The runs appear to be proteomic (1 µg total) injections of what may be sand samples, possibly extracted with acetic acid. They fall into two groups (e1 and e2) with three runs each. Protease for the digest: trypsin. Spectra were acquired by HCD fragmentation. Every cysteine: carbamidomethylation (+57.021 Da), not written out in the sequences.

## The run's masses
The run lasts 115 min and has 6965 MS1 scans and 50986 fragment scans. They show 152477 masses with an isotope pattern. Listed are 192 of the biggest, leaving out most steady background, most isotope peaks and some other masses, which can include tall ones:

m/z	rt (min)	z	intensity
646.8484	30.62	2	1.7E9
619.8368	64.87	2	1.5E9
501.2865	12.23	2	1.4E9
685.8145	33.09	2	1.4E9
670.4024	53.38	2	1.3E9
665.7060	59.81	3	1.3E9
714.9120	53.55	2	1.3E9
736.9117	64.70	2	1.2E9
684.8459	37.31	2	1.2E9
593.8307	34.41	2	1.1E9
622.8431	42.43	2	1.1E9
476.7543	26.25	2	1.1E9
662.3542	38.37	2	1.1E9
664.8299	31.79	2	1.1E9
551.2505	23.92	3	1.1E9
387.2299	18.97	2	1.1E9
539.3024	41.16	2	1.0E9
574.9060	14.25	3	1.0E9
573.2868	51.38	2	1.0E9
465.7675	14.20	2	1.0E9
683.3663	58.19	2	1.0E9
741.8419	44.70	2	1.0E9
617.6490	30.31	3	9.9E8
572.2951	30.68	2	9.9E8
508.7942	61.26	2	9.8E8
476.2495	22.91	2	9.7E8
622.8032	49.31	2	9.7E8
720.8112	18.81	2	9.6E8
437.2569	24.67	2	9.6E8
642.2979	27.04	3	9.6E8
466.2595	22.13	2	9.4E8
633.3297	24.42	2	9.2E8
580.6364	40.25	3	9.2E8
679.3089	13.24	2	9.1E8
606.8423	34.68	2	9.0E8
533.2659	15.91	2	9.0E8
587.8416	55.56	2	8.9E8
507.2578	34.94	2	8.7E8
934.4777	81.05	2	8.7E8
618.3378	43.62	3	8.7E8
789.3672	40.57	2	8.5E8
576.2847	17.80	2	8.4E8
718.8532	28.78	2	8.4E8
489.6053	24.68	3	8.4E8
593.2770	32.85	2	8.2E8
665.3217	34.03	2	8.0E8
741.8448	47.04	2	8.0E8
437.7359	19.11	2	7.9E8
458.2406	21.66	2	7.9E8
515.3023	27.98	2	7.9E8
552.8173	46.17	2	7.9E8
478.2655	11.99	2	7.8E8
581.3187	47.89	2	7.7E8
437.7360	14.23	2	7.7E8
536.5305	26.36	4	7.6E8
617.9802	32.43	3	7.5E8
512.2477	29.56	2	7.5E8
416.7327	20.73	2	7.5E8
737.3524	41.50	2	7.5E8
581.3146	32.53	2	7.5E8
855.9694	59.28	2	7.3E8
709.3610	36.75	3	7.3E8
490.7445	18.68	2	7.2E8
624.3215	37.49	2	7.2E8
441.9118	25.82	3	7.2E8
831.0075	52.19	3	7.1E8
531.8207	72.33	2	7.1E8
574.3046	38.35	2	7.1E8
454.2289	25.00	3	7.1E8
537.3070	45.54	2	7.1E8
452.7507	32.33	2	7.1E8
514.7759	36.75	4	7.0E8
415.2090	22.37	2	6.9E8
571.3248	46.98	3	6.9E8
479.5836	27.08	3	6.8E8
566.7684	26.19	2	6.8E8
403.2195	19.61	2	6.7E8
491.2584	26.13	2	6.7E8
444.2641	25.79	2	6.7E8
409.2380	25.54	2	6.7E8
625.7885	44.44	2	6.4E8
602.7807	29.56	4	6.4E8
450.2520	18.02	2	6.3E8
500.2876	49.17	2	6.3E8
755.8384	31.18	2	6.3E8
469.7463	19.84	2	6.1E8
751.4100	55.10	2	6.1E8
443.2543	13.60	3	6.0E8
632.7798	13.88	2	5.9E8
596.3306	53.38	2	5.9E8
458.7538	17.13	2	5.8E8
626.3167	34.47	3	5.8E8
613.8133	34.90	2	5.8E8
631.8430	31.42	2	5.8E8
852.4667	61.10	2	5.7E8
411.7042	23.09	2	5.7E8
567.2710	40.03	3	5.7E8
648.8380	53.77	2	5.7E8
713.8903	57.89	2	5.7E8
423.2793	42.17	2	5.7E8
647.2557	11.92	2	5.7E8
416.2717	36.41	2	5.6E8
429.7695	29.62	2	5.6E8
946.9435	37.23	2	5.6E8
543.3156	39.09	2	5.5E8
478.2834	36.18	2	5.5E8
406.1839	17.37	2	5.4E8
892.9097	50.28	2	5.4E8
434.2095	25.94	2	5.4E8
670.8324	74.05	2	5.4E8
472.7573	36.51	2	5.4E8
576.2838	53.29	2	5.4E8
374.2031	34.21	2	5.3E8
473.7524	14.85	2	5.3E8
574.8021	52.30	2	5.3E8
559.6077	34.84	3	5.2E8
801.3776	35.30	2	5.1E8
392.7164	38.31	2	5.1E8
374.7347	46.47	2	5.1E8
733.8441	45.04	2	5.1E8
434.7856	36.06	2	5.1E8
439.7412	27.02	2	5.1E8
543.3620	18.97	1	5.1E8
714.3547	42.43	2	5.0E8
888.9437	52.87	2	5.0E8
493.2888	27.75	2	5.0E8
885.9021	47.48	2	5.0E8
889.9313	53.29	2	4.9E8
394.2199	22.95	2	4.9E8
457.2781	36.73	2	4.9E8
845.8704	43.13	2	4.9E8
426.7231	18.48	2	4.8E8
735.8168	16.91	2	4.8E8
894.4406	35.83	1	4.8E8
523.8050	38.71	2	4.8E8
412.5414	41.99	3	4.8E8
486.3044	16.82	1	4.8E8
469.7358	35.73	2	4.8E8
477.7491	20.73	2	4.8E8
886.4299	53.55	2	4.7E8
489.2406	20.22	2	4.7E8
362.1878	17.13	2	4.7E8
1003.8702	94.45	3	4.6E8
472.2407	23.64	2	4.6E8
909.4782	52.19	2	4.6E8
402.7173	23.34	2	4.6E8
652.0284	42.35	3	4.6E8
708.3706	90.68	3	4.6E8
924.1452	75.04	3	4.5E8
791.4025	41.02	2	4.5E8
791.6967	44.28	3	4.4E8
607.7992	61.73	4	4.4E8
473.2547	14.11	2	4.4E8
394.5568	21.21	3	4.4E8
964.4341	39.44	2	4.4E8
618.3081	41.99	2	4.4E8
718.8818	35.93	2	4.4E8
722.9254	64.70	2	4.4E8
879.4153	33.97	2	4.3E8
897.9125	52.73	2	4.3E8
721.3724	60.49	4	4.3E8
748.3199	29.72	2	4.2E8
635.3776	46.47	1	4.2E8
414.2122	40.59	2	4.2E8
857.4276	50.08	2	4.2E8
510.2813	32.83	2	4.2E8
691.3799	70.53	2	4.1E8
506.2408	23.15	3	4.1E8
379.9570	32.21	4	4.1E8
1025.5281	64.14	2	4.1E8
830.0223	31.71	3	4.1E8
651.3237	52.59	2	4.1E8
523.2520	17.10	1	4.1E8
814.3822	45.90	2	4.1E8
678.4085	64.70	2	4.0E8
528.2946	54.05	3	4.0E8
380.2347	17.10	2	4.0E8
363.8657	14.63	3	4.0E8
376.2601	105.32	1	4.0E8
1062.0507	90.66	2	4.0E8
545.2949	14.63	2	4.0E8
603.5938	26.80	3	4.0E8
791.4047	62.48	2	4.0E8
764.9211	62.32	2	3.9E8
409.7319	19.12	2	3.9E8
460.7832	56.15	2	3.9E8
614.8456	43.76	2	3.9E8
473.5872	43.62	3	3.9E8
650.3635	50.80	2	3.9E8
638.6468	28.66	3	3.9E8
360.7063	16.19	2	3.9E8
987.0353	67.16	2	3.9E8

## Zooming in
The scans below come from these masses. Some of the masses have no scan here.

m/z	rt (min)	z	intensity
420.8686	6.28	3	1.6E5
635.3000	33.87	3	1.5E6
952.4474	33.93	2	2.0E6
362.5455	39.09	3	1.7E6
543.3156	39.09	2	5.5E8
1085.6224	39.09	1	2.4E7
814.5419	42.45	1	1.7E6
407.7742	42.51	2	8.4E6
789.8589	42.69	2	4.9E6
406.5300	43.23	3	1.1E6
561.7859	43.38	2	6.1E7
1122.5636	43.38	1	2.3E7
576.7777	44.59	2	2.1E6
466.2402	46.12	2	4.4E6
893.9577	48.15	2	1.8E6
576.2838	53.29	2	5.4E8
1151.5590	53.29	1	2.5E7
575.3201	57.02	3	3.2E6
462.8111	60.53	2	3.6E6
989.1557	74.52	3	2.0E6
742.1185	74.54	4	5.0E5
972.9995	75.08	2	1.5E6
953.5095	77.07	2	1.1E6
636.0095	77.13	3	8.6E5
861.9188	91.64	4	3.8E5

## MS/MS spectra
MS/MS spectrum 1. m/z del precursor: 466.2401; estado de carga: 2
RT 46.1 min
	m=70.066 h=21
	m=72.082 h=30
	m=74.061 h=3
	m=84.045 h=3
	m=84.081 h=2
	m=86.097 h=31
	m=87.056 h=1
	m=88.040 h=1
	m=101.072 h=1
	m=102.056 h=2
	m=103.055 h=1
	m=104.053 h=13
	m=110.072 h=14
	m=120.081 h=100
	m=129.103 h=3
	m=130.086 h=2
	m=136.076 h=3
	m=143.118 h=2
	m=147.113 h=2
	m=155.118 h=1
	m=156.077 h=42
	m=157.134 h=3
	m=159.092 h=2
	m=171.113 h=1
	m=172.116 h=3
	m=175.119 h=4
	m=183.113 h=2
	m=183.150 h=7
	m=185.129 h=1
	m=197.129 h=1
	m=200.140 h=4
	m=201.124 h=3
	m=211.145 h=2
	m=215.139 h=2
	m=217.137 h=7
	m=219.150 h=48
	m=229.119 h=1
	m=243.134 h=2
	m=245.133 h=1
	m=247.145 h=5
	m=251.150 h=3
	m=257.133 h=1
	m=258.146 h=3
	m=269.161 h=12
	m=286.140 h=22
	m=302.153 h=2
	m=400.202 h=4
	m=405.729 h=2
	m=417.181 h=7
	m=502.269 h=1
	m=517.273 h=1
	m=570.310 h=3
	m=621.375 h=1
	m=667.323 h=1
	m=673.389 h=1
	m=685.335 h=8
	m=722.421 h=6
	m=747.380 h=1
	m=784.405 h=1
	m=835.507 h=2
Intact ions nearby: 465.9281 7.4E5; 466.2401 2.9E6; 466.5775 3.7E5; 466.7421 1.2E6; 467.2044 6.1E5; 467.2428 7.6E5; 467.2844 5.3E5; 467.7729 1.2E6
Marked peaks:
mz,ion
156.077,y1 +H
269.161,y2 +I
400.202,y3 +M
570.310,y5 +GL
685.335,y6 +D
784.405,y7 +V
247.145,b2 +FV
251.150,y2-H2O
667.323,y6-H2O
219.150,a2
143.118,internal-GL-CO
171.113,internal-GL
217.137,internal-LM-CO
245.133,internal-LM
286.140,internal-DGL
302.153,internal-GLM
417.181,internal-DGLM
72.082,imm(V)
86.097,imm(L/I)
88.040,imm(D)
104.053,imm(M)
110.072,imm(H)
120.081,imm(F)
Proposed peptide: FVDGLMIH, very strong, 99%

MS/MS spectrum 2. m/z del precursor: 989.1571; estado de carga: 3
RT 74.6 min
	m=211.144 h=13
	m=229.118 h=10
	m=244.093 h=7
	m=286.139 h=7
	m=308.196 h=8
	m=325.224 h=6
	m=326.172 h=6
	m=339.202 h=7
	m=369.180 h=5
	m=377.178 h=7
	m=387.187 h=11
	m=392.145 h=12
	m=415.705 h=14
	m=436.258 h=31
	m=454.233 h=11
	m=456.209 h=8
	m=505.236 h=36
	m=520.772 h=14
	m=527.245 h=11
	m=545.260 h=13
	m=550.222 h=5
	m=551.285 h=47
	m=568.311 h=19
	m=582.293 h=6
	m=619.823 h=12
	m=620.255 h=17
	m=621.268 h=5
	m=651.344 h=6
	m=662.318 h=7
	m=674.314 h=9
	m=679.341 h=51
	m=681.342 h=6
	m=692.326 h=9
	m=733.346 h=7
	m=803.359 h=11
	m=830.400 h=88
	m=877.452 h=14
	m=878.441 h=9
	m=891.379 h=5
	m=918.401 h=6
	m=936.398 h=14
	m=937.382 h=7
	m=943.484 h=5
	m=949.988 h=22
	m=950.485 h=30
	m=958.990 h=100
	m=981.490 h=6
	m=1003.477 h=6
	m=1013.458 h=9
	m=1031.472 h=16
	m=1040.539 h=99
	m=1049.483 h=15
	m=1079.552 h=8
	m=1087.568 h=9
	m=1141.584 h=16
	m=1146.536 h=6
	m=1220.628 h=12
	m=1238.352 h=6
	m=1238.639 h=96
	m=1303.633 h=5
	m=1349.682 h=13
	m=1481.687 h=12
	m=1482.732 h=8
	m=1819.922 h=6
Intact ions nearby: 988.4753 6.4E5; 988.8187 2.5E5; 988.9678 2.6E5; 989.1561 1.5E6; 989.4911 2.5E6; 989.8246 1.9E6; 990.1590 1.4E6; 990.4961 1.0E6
Marked peaks:
mz,ion
377.178,y3 +SDR
505.236,y4 +Q
733.346,y6 +ID
830.400,y7 +P
415.705,y7++
943.484,y8 +L
1040.539,y9 +P
520.772,y9++
1141.584,y10 +T
1238.639,y11 +P
619.823,y11++
1819.922,y16
958.990,y17++ +P
229.118,b2 +DL
286.139,b3 +G
387.187,b4 +T
545.260,b6 +SA
692.326,b7 +F
936.398,b9 +ED
1049.483,b10 +L
1146.536,b11 +P
1220.628,y11-H2O
1349.682,y12-NH3
949.988,y17-H2O++
950.485,y17-NH3++
369.180,b4-H2O
456.209,b5-H2O
527.245,b6-H2O
674.314,b7-H2O
803.359,b8-H2O
1031.472,b10-H2O
211.144,internal-LP
244.093,internal-QD
308.196,internal-LPP
326.172,internal-DLP
339.202,internal-PLQ
392.145,internal-FED
436.258,internal-PPLQ
454.233,internal-PLQD
551.285,internal-PPLQD
679.341,internal-PPLQDQ
Proposed peptide: DLGTSAFEDLPPLQDQPTPLPIDQSDR, very strong, 99%

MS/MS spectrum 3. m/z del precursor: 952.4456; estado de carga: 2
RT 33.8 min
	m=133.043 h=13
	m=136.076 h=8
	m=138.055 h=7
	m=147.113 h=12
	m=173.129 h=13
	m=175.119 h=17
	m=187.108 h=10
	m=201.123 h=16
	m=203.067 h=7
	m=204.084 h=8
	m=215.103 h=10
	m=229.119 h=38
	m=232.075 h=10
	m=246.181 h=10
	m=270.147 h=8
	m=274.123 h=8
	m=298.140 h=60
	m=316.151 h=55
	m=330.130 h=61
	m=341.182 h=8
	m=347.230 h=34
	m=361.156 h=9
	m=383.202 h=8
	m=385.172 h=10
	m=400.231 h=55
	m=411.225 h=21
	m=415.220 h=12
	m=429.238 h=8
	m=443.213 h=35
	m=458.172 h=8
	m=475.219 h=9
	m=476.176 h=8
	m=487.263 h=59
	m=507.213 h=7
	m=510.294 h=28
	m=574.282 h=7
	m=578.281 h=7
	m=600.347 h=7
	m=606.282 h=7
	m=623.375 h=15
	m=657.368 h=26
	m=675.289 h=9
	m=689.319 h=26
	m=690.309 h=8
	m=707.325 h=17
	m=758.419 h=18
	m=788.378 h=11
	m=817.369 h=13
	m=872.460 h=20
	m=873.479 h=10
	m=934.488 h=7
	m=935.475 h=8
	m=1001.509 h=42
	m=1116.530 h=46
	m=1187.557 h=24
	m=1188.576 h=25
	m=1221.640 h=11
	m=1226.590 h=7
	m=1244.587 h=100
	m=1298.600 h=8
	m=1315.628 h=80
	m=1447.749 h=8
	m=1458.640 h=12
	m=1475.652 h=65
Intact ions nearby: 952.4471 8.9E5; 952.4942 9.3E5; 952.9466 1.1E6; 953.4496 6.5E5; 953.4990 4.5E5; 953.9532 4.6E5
Marked peaks:
mz,ion
175.119,y1 +R
400.231,y3 +PQ
487.263,y4 +S
600.347,y5 +L
657.368,y6 +G
758.419,y7 +T
872.460,y8 +N
1001.509,y9 +E
1116.530,y10 +D
1187.557,y11 +A
1244.587,y12 +G
1315.628,y13 +A
1475.652,y14 +C
229.119,b2 +ID
316.151,b3 +S
429.238,b4 +L
383.202,y3-NH3
1298.600,y13-NH3
1458.640,y14-NH3
298.140,b3-H2O
411.225,b4-H2O
201.123,a2
203.067,internal-DS
232.075,internal-CA
274.123,internal-LC
361.156,internal-SLC
133.043,imm(C(cam))
Proposed peptide: IDSLCAGADENTGLSPQR, very strong, 99%

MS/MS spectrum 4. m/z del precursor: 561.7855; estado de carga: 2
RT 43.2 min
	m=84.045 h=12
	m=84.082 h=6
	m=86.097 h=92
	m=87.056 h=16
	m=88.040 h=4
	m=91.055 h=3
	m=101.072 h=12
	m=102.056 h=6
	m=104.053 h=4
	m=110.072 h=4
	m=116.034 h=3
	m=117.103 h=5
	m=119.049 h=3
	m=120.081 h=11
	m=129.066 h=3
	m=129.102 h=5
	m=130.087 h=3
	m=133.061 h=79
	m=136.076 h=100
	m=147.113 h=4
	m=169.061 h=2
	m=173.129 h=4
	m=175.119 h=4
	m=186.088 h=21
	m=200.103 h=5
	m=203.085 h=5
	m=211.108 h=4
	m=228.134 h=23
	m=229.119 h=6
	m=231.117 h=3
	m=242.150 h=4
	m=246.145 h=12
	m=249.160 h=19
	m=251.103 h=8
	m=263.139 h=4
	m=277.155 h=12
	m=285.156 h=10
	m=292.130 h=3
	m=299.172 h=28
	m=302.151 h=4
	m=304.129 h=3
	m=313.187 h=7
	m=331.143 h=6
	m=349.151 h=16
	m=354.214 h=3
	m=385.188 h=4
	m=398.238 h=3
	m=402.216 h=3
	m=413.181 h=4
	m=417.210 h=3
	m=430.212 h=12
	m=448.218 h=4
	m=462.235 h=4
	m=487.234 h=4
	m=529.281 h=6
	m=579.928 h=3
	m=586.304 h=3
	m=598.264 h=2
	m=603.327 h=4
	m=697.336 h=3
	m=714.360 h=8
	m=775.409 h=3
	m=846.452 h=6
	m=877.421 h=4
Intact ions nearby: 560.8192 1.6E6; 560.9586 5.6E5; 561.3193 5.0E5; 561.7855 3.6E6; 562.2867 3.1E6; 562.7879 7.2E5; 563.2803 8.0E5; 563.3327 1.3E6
Marked peaks:
mz,ion
133.061,y1 +N
246.145,y2 +L
228.134,b2 +VQ
299.172,b3 +A
430.212,b4 +M
529.281,b5 +V
586.304,b6 +G
714.360,b7 +Q
877.421,b8 +Y
116.034,y1-NH3
229.119,y2-NH3
211.108,b2-NH3
413.181,b4-NH3
697.336,b7-NH3
402.216,a4
186.088,internal-GQ
200.103,internal-QA
203.085,internal-AM
231.117,internal-MV
249.160,internal-YL-CO
277.155,internal-YL
285.156,internal-VGQ
292.130,internal-QY
331.143,internal-QAM
349.151,internal-GQY
448.218,internal-VGQY
462.235,internal-GQYL
84.045,imm(Q-NH3)
86.097,imm(L/I)
87.056,imm(N)
101.072,imm(Q)
104.053,imm(M)
136.076,imm(Y)
Proposed peptide: VQAMVGQYLN, very strong, 99%

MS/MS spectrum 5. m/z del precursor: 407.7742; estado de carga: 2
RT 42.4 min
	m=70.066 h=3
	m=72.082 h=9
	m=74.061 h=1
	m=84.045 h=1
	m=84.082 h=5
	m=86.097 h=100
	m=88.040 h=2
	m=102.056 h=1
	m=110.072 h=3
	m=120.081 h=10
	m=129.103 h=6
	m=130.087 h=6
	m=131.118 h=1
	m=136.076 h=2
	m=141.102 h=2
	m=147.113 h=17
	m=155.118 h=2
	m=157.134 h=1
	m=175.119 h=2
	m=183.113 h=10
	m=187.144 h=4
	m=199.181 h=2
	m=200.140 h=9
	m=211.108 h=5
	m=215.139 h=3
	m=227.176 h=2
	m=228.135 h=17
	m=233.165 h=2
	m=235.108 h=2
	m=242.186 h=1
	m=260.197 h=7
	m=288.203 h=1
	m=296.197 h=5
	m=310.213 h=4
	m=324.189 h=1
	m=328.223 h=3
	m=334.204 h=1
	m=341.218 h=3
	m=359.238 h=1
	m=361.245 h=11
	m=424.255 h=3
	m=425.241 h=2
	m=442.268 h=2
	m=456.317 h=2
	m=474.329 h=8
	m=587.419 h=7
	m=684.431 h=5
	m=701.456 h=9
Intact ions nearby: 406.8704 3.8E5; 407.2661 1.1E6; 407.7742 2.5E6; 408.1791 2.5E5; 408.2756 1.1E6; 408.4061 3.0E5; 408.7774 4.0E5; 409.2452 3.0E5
Marked peaks:
mz,ion
147.113,y1 +K
260.197,y2 +I
361.245,y3 +T
474.329,y4 +L
587.419,y5 +I
701.456,y6 +N
228.135,b2 +LN
341.218,b3 +I
129.103,y1-H2O
130.087,y1-NH3
242.186,y2-H2O
456.317,y4-H2O
684.431,y6-NH3
211.108,b2-NH3
324.189,b3-NH3
200.140,a2
187.144,internal-LT-CO
199.181,internal-IL-CO
215.139,internal-LT
227.176,internal-IL
310.213,internal-ILT-H2O
328.223,internal-ILT
442.268,internal-NILT
74.061,imm(T)
84.082,imm(K-NH3)
86.097,imm(L/I)
Proposed peptide: LNILTIK, very strong, 99%

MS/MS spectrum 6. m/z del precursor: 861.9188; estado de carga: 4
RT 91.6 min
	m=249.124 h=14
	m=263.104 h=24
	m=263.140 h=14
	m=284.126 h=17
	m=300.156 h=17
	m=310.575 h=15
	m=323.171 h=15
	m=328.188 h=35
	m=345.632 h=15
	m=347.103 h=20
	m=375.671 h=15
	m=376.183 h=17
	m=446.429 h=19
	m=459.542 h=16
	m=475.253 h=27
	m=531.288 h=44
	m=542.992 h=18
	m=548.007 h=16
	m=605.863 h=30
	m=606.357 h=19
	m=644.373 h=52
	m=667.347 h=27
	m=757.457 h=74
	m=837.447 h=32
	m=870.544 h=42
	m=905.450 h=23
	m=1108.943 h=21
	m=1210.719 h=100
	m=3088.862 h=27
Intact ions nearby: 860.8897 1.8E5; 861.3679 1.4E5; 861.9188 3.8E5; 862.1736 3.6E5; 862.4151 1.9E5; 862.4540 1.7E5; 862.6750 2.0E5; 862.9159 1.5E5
Marked peaks:
mz,ion
531.288,y4
644.373,y5 +L
757.457,y6 +L
870.544,y7 +I
1210.719,y11
605.863,y11++
328.188,b3 +DVL
475.253,b4 +F
284.126,internal-ADP
300.156,internal-VEA
323.171,internal-PAPG
347.103,internal-CAD
Proposed peptide: DVLFLDDCVGSEVEAACADPAPGSVILLENLR, weak, 60%

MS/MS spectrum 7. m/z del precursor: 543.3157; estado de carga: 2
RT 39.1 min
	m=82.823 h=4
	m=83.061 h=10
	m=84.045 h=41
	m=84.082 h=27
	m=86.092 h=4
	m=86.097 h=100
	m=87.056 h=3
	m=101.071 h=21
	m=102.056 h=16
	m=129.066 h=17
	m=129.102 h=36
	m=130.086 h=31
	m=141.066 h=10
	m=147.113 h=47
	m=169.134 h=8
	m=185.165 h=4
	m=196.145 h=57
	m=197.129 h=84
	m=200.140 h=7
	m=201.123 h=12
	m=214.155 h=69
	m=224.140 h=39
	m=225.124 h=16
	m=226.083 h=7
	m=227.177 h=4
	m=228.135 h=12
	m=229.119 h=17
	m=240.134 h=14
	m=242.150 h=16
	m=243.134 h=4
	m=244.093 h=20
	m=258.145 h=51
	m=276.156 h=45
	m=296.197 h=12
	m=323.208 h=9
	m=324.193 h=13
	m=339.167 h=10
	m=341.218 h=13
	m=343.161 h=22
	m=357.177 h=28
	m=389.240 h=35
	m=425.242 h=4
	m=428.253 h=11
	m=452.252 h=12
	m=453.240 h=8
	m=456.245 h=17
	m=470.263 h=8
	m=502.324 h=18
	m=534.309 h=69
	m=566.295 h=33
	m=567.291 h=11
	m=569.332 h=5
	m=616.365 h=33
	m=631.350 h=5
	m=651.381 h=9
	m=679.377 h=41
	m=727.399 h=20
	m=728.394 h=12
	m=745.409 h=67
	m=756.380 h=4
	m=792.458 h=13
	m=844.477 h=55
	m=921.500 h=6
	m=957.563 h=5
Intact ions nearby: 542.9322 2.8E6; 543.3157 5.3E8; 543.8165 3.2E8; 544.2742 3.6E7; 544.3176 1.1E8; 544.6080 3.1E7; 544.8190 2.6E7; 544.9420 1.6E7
Marked peaks:
mz,ion
147.113,y1 +K
276.156,y2 +E
389.240,y3 +I
502.324,y4 +L
616.365,y5 +N
745.409,y6 +E
844.477,y7 +V
957.563,y8 +L
242.150,b2 +QL
341.218,b3 +V
470.263,b4 +E
129.102,y1-H2O
130.086,y1-NH3
258.145,y2-H2O
727.399,y6-H2O
224.140,b2-H2O
225.124,b2-NH3
323.208,b3-H2O
324.193,b3-NH3
452.252,b4-H2O
453.240,b4-NH3
566.295,b5-H2O
679.377,b6-H2O
792.458,b7-H2O
921.500,b8-H2O
101.071,a1
214.155,a2
534.309,prec-H2O++
200.140,internal-NL-CO
201.123,internal-VE-CO
226.083,internal-EN-H2O
227.177,internal-LI
228.135,internal-NL
229.119,internal-VE
243.134,internal-IE
244.093,internal-EN
339.167,internal-ENL-H2O
343.161,internal-VEN
357.177,internal-ENL
456.245,internal-LVEN
84.045,imm(E-H2O)
84.082,imm(K-NH3)
86.097,imm(L/I)
87.056,imm(N)
102.056,imm(E)
Proposed peptide: QLVENLIEK, very strong, 99%

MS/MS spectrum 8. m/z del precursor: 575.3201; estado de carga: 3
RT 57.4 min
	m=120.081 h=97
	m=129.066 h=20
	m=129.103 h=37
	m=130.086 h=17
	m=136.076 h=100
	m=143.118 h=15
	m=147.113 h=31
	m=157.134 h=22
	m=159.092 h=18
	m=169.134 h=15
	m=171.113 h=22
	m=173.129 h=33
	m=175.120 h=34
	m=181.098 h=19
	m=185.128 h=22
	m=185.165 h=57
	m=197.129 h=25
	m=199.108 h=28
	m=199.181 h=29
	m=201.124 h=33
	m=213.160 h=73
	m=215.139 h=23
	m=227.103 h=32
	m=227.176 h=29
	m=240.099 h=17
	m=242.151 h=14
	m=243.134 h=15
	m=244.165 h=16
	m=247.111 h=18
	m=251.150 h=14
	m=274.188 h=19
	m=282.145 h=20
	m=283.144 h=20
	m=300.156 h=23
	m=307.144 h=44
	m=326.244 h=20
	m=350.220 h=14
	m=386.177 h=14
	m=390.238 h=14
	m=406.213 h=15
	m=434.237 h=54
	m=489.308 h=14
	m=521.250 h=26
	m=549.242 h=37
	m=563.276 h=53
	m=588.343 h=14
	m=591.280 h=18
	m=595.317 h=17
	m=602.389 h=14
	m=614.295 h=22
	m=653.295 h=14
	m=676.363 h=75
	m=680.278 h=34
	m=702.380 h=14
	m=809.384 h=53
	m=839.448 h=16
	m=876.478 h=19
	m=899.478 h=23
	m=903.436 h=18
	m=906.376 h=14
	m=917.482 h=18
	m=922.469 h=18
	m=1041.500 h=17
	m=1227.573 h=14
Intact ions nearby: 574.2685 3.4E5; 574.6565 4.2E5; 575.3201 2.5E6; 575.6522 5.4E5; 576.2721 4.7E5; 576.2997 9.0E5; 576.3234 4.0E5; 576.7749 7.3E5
Marked peaks:
mz,ion
175.120,y1 +R
434.237,y4 +SAT
563.276,y5 +E
282.145,y5++
676.363,y6 +L
876.478,y8 +SI
240.099,b2-H2O
917.482,b8-H2O
Proposed peptide: EQLVHLQSILESATR, strong, 90%

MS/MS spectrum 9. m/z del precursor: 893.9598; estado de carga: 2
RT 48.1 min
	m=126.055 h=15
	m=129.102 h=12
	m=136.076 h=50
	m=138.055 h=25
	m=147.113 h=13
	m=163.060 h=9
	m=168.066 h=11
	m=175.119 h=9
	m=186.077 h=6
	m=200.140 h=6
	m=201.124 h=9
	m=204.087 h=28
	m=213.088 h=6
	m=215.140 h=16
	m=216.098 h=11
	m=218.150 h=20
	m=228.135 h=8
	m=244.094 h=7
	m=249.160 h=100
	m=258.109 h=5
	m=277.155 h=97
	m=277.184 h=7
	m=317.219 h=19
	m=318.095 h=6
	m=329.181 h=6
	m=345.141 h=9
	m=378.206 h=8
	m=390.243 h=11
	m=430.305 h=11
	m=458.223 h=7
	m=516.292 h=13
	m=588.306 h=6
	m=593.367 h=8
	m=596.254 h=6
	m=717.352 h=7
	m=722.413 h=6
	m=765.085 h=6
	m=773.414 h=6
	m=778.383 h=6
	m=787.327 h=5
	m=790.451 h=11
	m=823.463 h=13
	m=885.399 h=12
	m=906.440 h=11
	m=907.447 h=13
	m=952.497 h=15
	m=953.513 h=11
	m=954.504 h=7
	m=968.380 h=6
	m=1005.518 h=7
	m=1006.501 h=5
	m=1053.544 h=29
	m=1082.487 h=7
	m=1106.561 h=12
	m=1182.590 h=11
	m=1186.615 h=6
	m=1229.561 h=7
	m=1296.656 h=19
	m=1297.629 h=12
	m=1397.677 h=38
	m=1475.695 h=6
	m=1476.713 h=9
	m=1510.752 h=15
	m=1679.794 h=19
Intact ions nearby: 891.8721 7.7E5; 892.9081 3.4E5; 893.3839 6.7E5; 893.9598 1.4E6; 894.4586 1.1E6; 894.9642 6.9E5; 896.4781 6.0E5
Marked peaks:
mz,ion
147.113,y1 +K
218.150,y2 +A
317.219,y3 +V
430.305,y4 +I
593.367,y5 +Y
722.413,y6 +E
823.463,y7 +T
952.497,y8 +E
1053.544,y9 +T
1182.590,y10 +E
1296.656,y11 +N
1397.677,y12 +T
1510.752,y13 +I
277.155,b2 +LY
390.243,b3 +I
129.102,y1-H2O
200.140,y2-H2O
201.124,y2-NH3
588.306,b5-NH3
717.352,b6-NH3
249.160,a2
215.140,internal-IT
216.098,internal-TN
244.094,internal-NE
329.181,internal-ITN
345.141,internal-TNE
378.206,internal-YIT
458.223,internal-ITNE
136.076,imm(Y)
Proposed peptide: LYITNETETEYIVAK, very strong, 99%
Likely also present: FDSDDVTVQFDGVNAR, 2+, precursor 892.91. Ions: y1 175.119, y5 516.292, y7 778.383, y8 906.440, y9 1005.518, y10 1106.561

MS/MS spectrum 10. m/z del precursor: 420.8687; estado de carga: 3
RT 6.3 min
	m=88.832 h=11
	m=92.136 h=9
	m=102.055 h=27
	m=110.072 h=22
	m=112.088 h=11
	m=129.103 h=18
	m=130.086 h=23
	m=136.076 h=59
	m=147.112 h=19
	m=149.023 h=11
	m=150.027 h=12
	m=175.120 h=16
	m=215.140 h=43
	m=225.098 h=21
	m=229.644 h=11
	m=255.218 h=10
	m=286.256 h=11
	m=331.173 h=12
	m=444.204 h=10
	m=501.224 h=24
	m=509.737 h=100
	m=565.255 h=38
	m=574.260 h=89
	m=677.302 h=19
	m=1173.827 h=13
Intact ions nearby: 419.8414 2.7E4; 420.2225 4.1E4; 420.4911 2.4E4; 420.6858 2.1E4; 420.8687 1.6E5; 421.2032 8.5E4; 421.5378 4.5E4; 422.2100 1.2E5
Marked peaks: none made
Proposed peptide: no reliable match

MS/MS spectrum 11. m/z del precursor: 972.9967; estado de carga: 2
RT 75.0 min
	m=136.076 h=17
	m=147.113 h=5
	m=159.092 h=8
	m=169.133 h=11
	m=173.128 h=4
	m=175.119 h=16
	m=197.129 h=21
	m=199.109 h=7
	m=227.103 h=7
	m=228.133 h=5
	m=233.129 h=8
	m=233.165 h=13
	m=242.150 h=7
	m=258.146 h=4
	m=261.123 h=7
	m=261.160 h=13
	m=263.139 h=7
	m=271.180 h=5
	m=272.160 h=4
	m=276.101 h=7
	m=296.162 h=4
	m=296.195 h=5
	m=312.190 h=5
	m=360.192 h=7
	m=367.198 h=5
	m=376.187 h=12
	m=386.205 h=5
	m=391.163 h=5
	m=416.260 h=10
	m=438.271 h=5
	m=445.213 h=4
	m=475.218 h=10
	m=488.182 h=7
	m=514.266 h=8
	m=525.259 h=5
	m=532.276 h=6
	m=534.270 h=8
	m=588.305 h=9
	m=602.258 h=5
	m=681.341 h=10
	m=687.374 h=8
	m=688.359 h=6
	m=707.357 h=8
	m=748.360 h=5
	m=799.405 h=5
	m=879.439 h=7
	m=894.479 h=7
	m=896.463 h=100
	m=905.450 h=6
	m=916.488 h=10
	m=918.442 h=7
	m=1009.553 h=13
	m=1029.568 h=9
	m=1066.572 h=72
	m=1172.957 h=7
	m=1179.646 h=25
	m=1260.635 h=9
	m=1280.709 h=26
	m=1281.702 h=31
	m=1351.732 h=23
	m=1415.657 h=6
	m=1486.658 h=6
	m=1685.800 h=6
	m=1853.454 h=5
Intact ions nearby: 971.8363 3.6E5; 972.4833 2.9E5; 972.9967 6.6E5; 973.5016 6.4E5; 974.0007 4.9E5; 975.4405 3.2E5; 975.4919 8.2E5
Marked peaks:
mz,ion
175.119,y1 +R
799.405,y7
896.463,y8 +P
1009.553,y9 +I
1066.572,y10 +G
1179.646,y11 +L
1280.709,y12 +T
1351.732,y13 +A
261.160,b2 +FL
376.187,b3 +D
879.439,b8
271.180,y2-NH3
445.213,b4-H2O
918.442,b9-H2O
233.165,a2
272.160,internal-TLG
391.163,internal-SMAT
136.076,imm(Y)
1281.702,y12 iso1
Proposed peptide: FLDSMATLGIPAYGYGLR, very strong, 99%

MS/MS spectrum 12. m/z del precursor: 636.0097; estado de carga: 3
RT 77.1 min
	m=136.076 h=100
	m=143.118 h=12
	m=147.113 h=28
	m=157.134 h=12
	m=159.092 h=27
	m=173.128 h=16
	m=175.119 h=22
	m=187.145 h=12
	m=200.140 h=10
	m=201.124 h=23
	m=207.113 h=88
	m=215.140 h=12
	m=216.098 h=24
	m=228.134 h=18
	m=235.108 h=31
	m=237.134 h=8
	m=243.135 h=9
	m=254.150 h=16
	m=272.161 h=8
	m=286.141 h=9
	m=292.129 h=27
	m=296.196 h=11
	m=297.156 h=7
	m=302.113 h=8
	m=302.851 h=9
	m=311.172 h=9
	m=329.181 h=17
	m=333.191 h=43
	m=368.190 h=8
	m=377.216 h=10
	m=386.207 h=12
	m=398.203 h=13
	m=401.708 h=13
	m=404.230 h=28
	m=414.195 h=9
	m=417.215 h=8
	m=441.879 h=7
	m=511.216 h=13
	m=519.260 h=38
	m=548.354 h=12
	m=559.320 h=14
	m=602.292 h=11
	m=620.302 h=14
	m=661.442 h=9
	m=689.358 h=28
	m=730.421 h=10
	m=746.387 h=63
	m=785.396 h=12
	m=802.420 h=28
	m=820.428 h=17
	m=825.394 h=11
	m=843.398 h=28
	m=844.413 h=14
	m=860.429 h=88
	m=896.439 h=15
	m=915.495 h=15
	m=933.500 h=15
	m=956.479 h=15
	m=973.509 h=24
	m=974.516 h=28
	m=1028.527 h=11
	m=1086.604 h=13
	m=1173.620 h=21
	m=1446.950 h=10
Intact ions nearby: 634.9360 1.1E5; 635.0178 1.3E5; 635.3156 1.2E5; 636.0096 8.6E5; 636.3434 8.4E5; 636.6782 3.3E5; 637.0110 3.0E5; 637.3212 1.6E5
Marked peaks:
mz,ion
147.113,y1 +K
333.191,y2 +W
404.230,y3 +A
519.260,y4 +D
689.358,y6 +GL
746.387,y7 +G
860.429,y8 +N
973.509,y9 +L
1086.604,y10 +L
1173.620,y11 +S
235.108,b2 +AY
292.129,b3 +G
620.302,b6 +LTN
820.428,b8 +LS
933.500,b9 +L
843.398,y8-NH3
956.479,y9-NH3
602.292,b6-H2O
802.420,b8-H2O
915.495,b9-H2O
207.113,a2
173.128,internal-LS-CO
187.145,internal-LT-CO
200.140,internal-NL-CO
201.124,internal-LS
215.140,internal-LT
216.098,internal-TN
228.134,internal-NL
254.150,internal-GLT-H2O
272.161,internal-GLT
286.141,internal-GLD
311.172,internal-LTN-H2O
329.181,internal-LTN
136.076,imm(Y)
159.092,imm(W)
974.516,y9 iso1
Proposed peptide: AYGLTNLSLLNGGLDAWK, very strong, 99%

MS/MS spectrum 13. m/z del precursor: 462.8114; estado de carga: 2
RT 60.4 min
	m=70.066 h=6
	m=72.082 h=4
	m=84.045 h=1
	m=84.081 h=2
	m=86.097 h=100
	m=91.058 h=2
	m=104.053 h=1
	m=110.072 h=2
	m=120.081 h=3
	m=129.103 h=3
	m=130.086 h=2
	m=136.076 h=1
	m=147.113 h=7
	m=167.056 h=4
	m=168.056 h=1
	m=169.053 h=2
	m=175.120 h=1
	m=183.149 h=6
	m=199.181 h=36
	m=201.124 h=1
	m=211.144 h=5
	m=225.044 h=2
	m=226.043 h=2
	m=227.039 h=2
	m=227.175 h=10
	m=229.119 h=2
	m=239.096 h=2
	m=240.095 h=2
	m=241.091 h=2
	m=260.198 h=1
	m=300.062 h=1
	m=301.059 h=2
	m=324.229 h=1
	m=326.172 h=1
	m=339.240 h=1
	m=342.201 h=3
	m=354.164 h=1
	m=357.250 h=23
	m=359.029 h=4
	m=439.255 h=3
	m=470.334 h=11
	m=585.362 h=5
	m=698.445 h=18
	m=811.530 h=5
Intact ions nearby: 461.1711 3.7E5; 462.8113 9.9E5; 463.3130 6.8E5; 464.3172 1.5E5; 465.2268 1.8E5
Marked peaks:
mz,ion
147.113,y1 +K
260.198,y2 +I
357.250,y3 +P
470.334,y4 +L
585.362,y5 +D
698.445,y6 +L
811.530,y7 +L
227.175,b2 +LL
129.103,y1-H2O
130.086,y1-NH3
339.240,y3-H2O
199.181,a2
183.149,internal-LP-CO
201.124,internal-LD-CO
211.144,internal-LP
229.119,internal-LD
324.229,internal-LPI
326.172,internal-DLP
342.201,internal-LLD
439.255,internal-LDLP
70.066,imm(P)
84.081,imm(K-NH3)
86.097,imm(L/I)
Proposed peptide: LLLDLPIK, very strong, 99%

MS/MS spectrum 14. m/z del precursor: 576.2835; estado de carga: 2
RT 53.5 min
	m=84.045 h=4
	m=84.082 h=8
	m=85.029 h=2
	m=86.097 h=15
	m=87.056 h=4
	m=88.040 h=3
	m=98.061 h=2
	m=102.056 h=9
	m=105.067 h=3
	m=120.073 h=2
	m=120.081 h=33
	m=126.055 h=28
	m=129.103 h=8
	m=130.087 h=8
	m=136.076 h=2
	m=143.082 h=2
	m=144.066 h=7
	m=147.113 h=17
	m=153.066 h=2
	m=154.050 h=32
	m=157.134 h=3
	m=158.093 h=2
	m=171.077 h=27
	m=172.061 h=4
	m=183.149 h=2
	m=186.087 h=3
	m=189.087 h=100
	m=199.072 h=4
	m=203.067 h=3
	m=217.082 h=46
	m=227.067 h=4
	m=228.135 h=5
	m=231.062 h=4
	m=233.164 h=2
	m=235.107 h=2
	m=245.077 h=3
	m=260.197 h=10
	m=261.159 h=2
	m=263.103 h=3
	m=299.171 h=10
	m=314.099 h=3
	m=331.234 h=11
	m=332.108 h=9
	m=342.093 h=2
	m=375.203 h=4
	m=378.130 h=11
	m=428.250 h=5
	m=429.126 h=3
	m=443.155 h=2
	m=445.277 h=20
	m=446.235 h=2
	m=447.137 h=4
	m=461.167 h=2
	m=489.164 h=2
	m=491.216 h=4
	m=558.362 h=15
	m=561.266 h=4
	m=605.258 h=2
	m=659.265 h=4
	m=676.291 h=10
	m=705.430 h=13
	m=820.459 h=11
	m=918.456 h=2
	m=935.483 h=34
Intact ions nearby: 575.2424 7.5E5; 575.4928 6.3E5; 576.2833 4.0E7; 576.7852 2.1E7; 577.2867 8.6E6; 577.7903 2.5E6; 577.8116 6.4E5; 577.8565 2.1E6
Marked peaks:
mz,ion
147.113,y1 +K
260.197,y2 +L
331.234,y3 +A
445.277,y4 +N
558.362,y5 +L
705.430,y6 +F
820.459,y7 +D
935.483,y8 +D
217.082,b2 +SE
332.108,b3 +D
447.137,b4 +D
129.103,y1-H2O
130.087,y1-NH3
428.250,y4-NH3
918.456,y8-NH3
199.072,b2-H2O
314.099,b3-H2O
429.126,b4-H2O
189.087,a2
158.093,internal-NA-CO
186.087,internal-NA
203.067,internal-DD-CO
227.067,internal-ED-H2O
228.135,internal-LN
231.062,internal-DD
233.164,internal-FL-CO
235.107,internal-DF-CO
245.077,internal-ED
261.159,internal-FL
263.103,internal-DF
299.171,internal-LNA
375.203,internal-FLN
378.130,internal-DDF
491.216,internal-DDFL
84.045,imm(E-H2O)
84.082,imm(K-NH3)
86.097,imm(L/I)
87.056,imm(N)
88.040,imm(D)
102.056,imm(E)
120.081,imm(F)
Proposed peptide: SEDDFLNALK, very strong, 99%

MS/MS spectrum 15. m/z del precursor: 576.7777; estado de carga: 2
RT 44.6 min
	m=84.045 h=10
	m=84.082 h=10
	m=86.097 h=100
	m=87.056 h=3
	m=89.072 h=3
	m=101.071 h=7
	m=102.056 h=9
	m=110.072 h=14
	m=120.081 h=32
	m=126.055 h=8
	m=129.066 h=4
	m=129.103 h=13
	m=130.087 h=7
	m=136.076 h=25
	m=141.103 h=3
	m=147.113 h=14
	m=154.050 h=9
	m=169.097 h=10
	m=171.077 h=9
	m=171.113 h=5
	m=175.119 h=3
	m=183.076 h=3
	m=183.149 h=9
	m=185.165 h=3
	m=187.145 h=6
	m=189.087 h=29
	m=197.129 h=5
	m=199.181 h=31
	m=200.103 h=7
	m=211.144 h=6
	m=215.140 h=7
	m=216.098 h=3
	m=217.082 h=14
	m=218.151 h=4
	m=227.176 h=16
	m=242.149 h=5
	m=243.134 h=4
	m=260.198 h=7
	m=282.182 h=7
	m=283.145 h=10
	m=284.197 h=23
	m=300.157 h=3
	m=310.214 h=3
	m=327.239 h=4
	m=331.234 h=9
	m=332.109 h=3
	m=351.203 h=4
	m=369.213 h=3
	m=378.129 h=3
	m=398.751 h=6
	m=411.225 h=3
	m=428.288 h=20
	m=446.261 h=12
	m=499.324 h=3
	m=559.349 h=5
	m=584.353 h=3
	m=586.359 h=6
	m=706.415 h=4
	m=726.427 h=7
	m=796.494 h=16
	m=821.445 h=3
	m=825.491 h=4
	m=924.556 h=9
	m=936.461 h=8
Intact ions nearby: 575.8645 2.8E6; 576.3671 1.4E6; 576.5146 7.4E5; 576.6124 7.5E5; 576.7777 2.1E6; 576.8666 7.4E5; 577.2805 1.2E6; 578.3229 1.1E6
Relative to scan 14, this peptide measures about 0.99 Da heavier. Recurring here: that scan's b2, b3, y1, y2 and y3. Moved by the same mass: scan 14's y4 to 446.261, y5 to 559.349, y6 to 706.415, y7 to 821.445, y8 to 936.461.
Marked peaks:
mz,ion
147.113,y1 +K
260.198,y2 +L
331.234,y3 +A
446.261,y4 +N[Deamidated]
559.349,y5 +L
706.415,y6 +F
821.445,y7 +D
411.225,y7++
936.461,y8 +D
217.082,b2 +SE
332.109,b3 +D
129.103,y1-H2O
130.087,y1-NH3
189.087,a2
300.157,internal-LN[Deamidated]A
378.129,internal-DDF
84.045,imm(E-H2O)
84.082,imm(K-NH3)
86.097,imm(L/I)
102.056,imm(E)
120.081,imm(F)
Proposed peptide: SEDDFLN[Deamidated]ALK, very strong, 99%

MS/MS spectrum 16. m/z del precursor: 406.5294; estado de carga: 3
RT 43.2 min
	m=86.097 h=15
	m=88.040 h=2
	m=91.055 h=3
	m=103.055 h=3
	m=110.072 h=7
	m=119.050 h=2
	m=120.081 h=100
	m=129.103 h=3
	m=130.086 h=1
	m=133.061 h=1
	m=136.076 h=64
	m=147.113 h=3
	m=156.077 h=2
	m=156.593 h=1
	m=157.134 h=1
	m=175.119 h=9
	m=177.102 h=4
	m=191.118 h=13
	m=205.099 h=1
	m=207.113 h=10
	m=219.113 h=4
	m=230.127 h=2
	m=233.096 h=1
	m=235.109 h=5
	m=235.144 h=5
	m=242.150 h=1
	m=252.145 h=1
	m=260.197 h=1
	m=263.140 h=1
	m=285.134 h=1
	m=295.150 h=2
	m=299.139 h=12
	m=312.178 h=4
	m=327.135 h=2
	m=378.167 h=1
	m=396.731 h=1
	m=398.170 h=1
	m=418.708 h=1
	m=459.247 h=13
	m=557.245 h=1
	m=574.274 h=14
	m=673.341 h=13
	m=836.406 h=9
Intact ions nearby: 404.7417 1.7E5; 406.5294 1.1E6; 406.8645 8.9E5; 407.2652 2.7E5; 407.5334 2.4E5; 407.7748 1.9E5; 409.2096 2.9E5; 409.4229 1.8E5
Marked peaks:
mz,ion
175.119,y1 +R
312.178,y2 +H
156.593,y2++
459.247,y3 +F
230.127,y3++
574.274,y4 +D
673.341,y5 +V
836.406,y6 +Y
418.708,y6++
219.113,b2 +FA
295.150,y2-NH3
557.245,y4-NH3
191.118,a2
207.113,internal-AY-CO
235.109,internal-AY
235.144,internal-YV-CO
263.140,internal-YV
285.134,internal-FH
299.139,internal-YY-CO
327.135,internal-YY
378.167,internal-YVD
398.170,internal-AYY
88.040,imm(D)
110.072,imm(H)
120.081,imm(F)
136.076,imm(Y)
Proposed peptide: FAYYVDFHR, very strong, 99%

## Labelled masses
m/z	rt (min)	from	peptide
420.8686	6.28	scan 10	unassigned
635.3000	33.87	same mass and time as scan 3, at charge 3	IDSLCAGADENTGLSPQR
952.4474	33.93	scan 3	IDSLCAGADENTGLSPQR
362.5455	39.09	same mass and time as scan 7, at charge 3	QLVENLIEK
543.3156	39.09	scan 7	QLVENLIEK
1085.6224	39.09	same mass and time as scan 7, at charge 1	QLVENLIEK
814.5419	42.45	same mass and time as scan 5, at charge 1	LNILTIK
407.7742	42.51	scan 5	LNILTIK
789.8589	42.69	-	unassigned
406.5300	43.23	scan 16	FAYYVDFHR
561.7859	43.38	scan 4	VQAMVGQYLN
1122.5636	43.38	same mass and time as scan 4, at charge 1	VQAMVGQYLN
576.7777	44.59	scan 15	SEDDFLN[Deamidated]ALK
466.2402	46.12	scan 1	FVDGLMIH
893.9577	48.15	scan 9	LYITNETETEYIVAK
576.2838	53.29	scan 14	SEDDFLNALK
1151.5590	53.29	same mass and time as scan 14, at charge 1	SEDDFLNALK
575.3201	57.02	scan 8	EQLVHLQSILESATR
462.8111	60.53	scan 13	LLLDLPIK
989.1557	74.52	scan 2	DLGTSAFEDLPPLQDQPTPLPIDQSDR
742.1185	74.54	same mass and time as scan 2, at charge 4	DLGTSAFEDLPPLQDQPTPLPIDQSDR
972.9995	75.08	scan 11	FLDSMATLGIPAYGYGLR
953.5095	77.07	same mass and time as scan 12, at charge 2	AYGLTNLSLLNGGLDAWK
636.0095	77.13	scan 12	AYGLTNLSLLNGGLDAWK
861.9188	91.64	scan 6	DVLFLDDCVGSEVEAACADPAPGSVILLENLR (uncertain)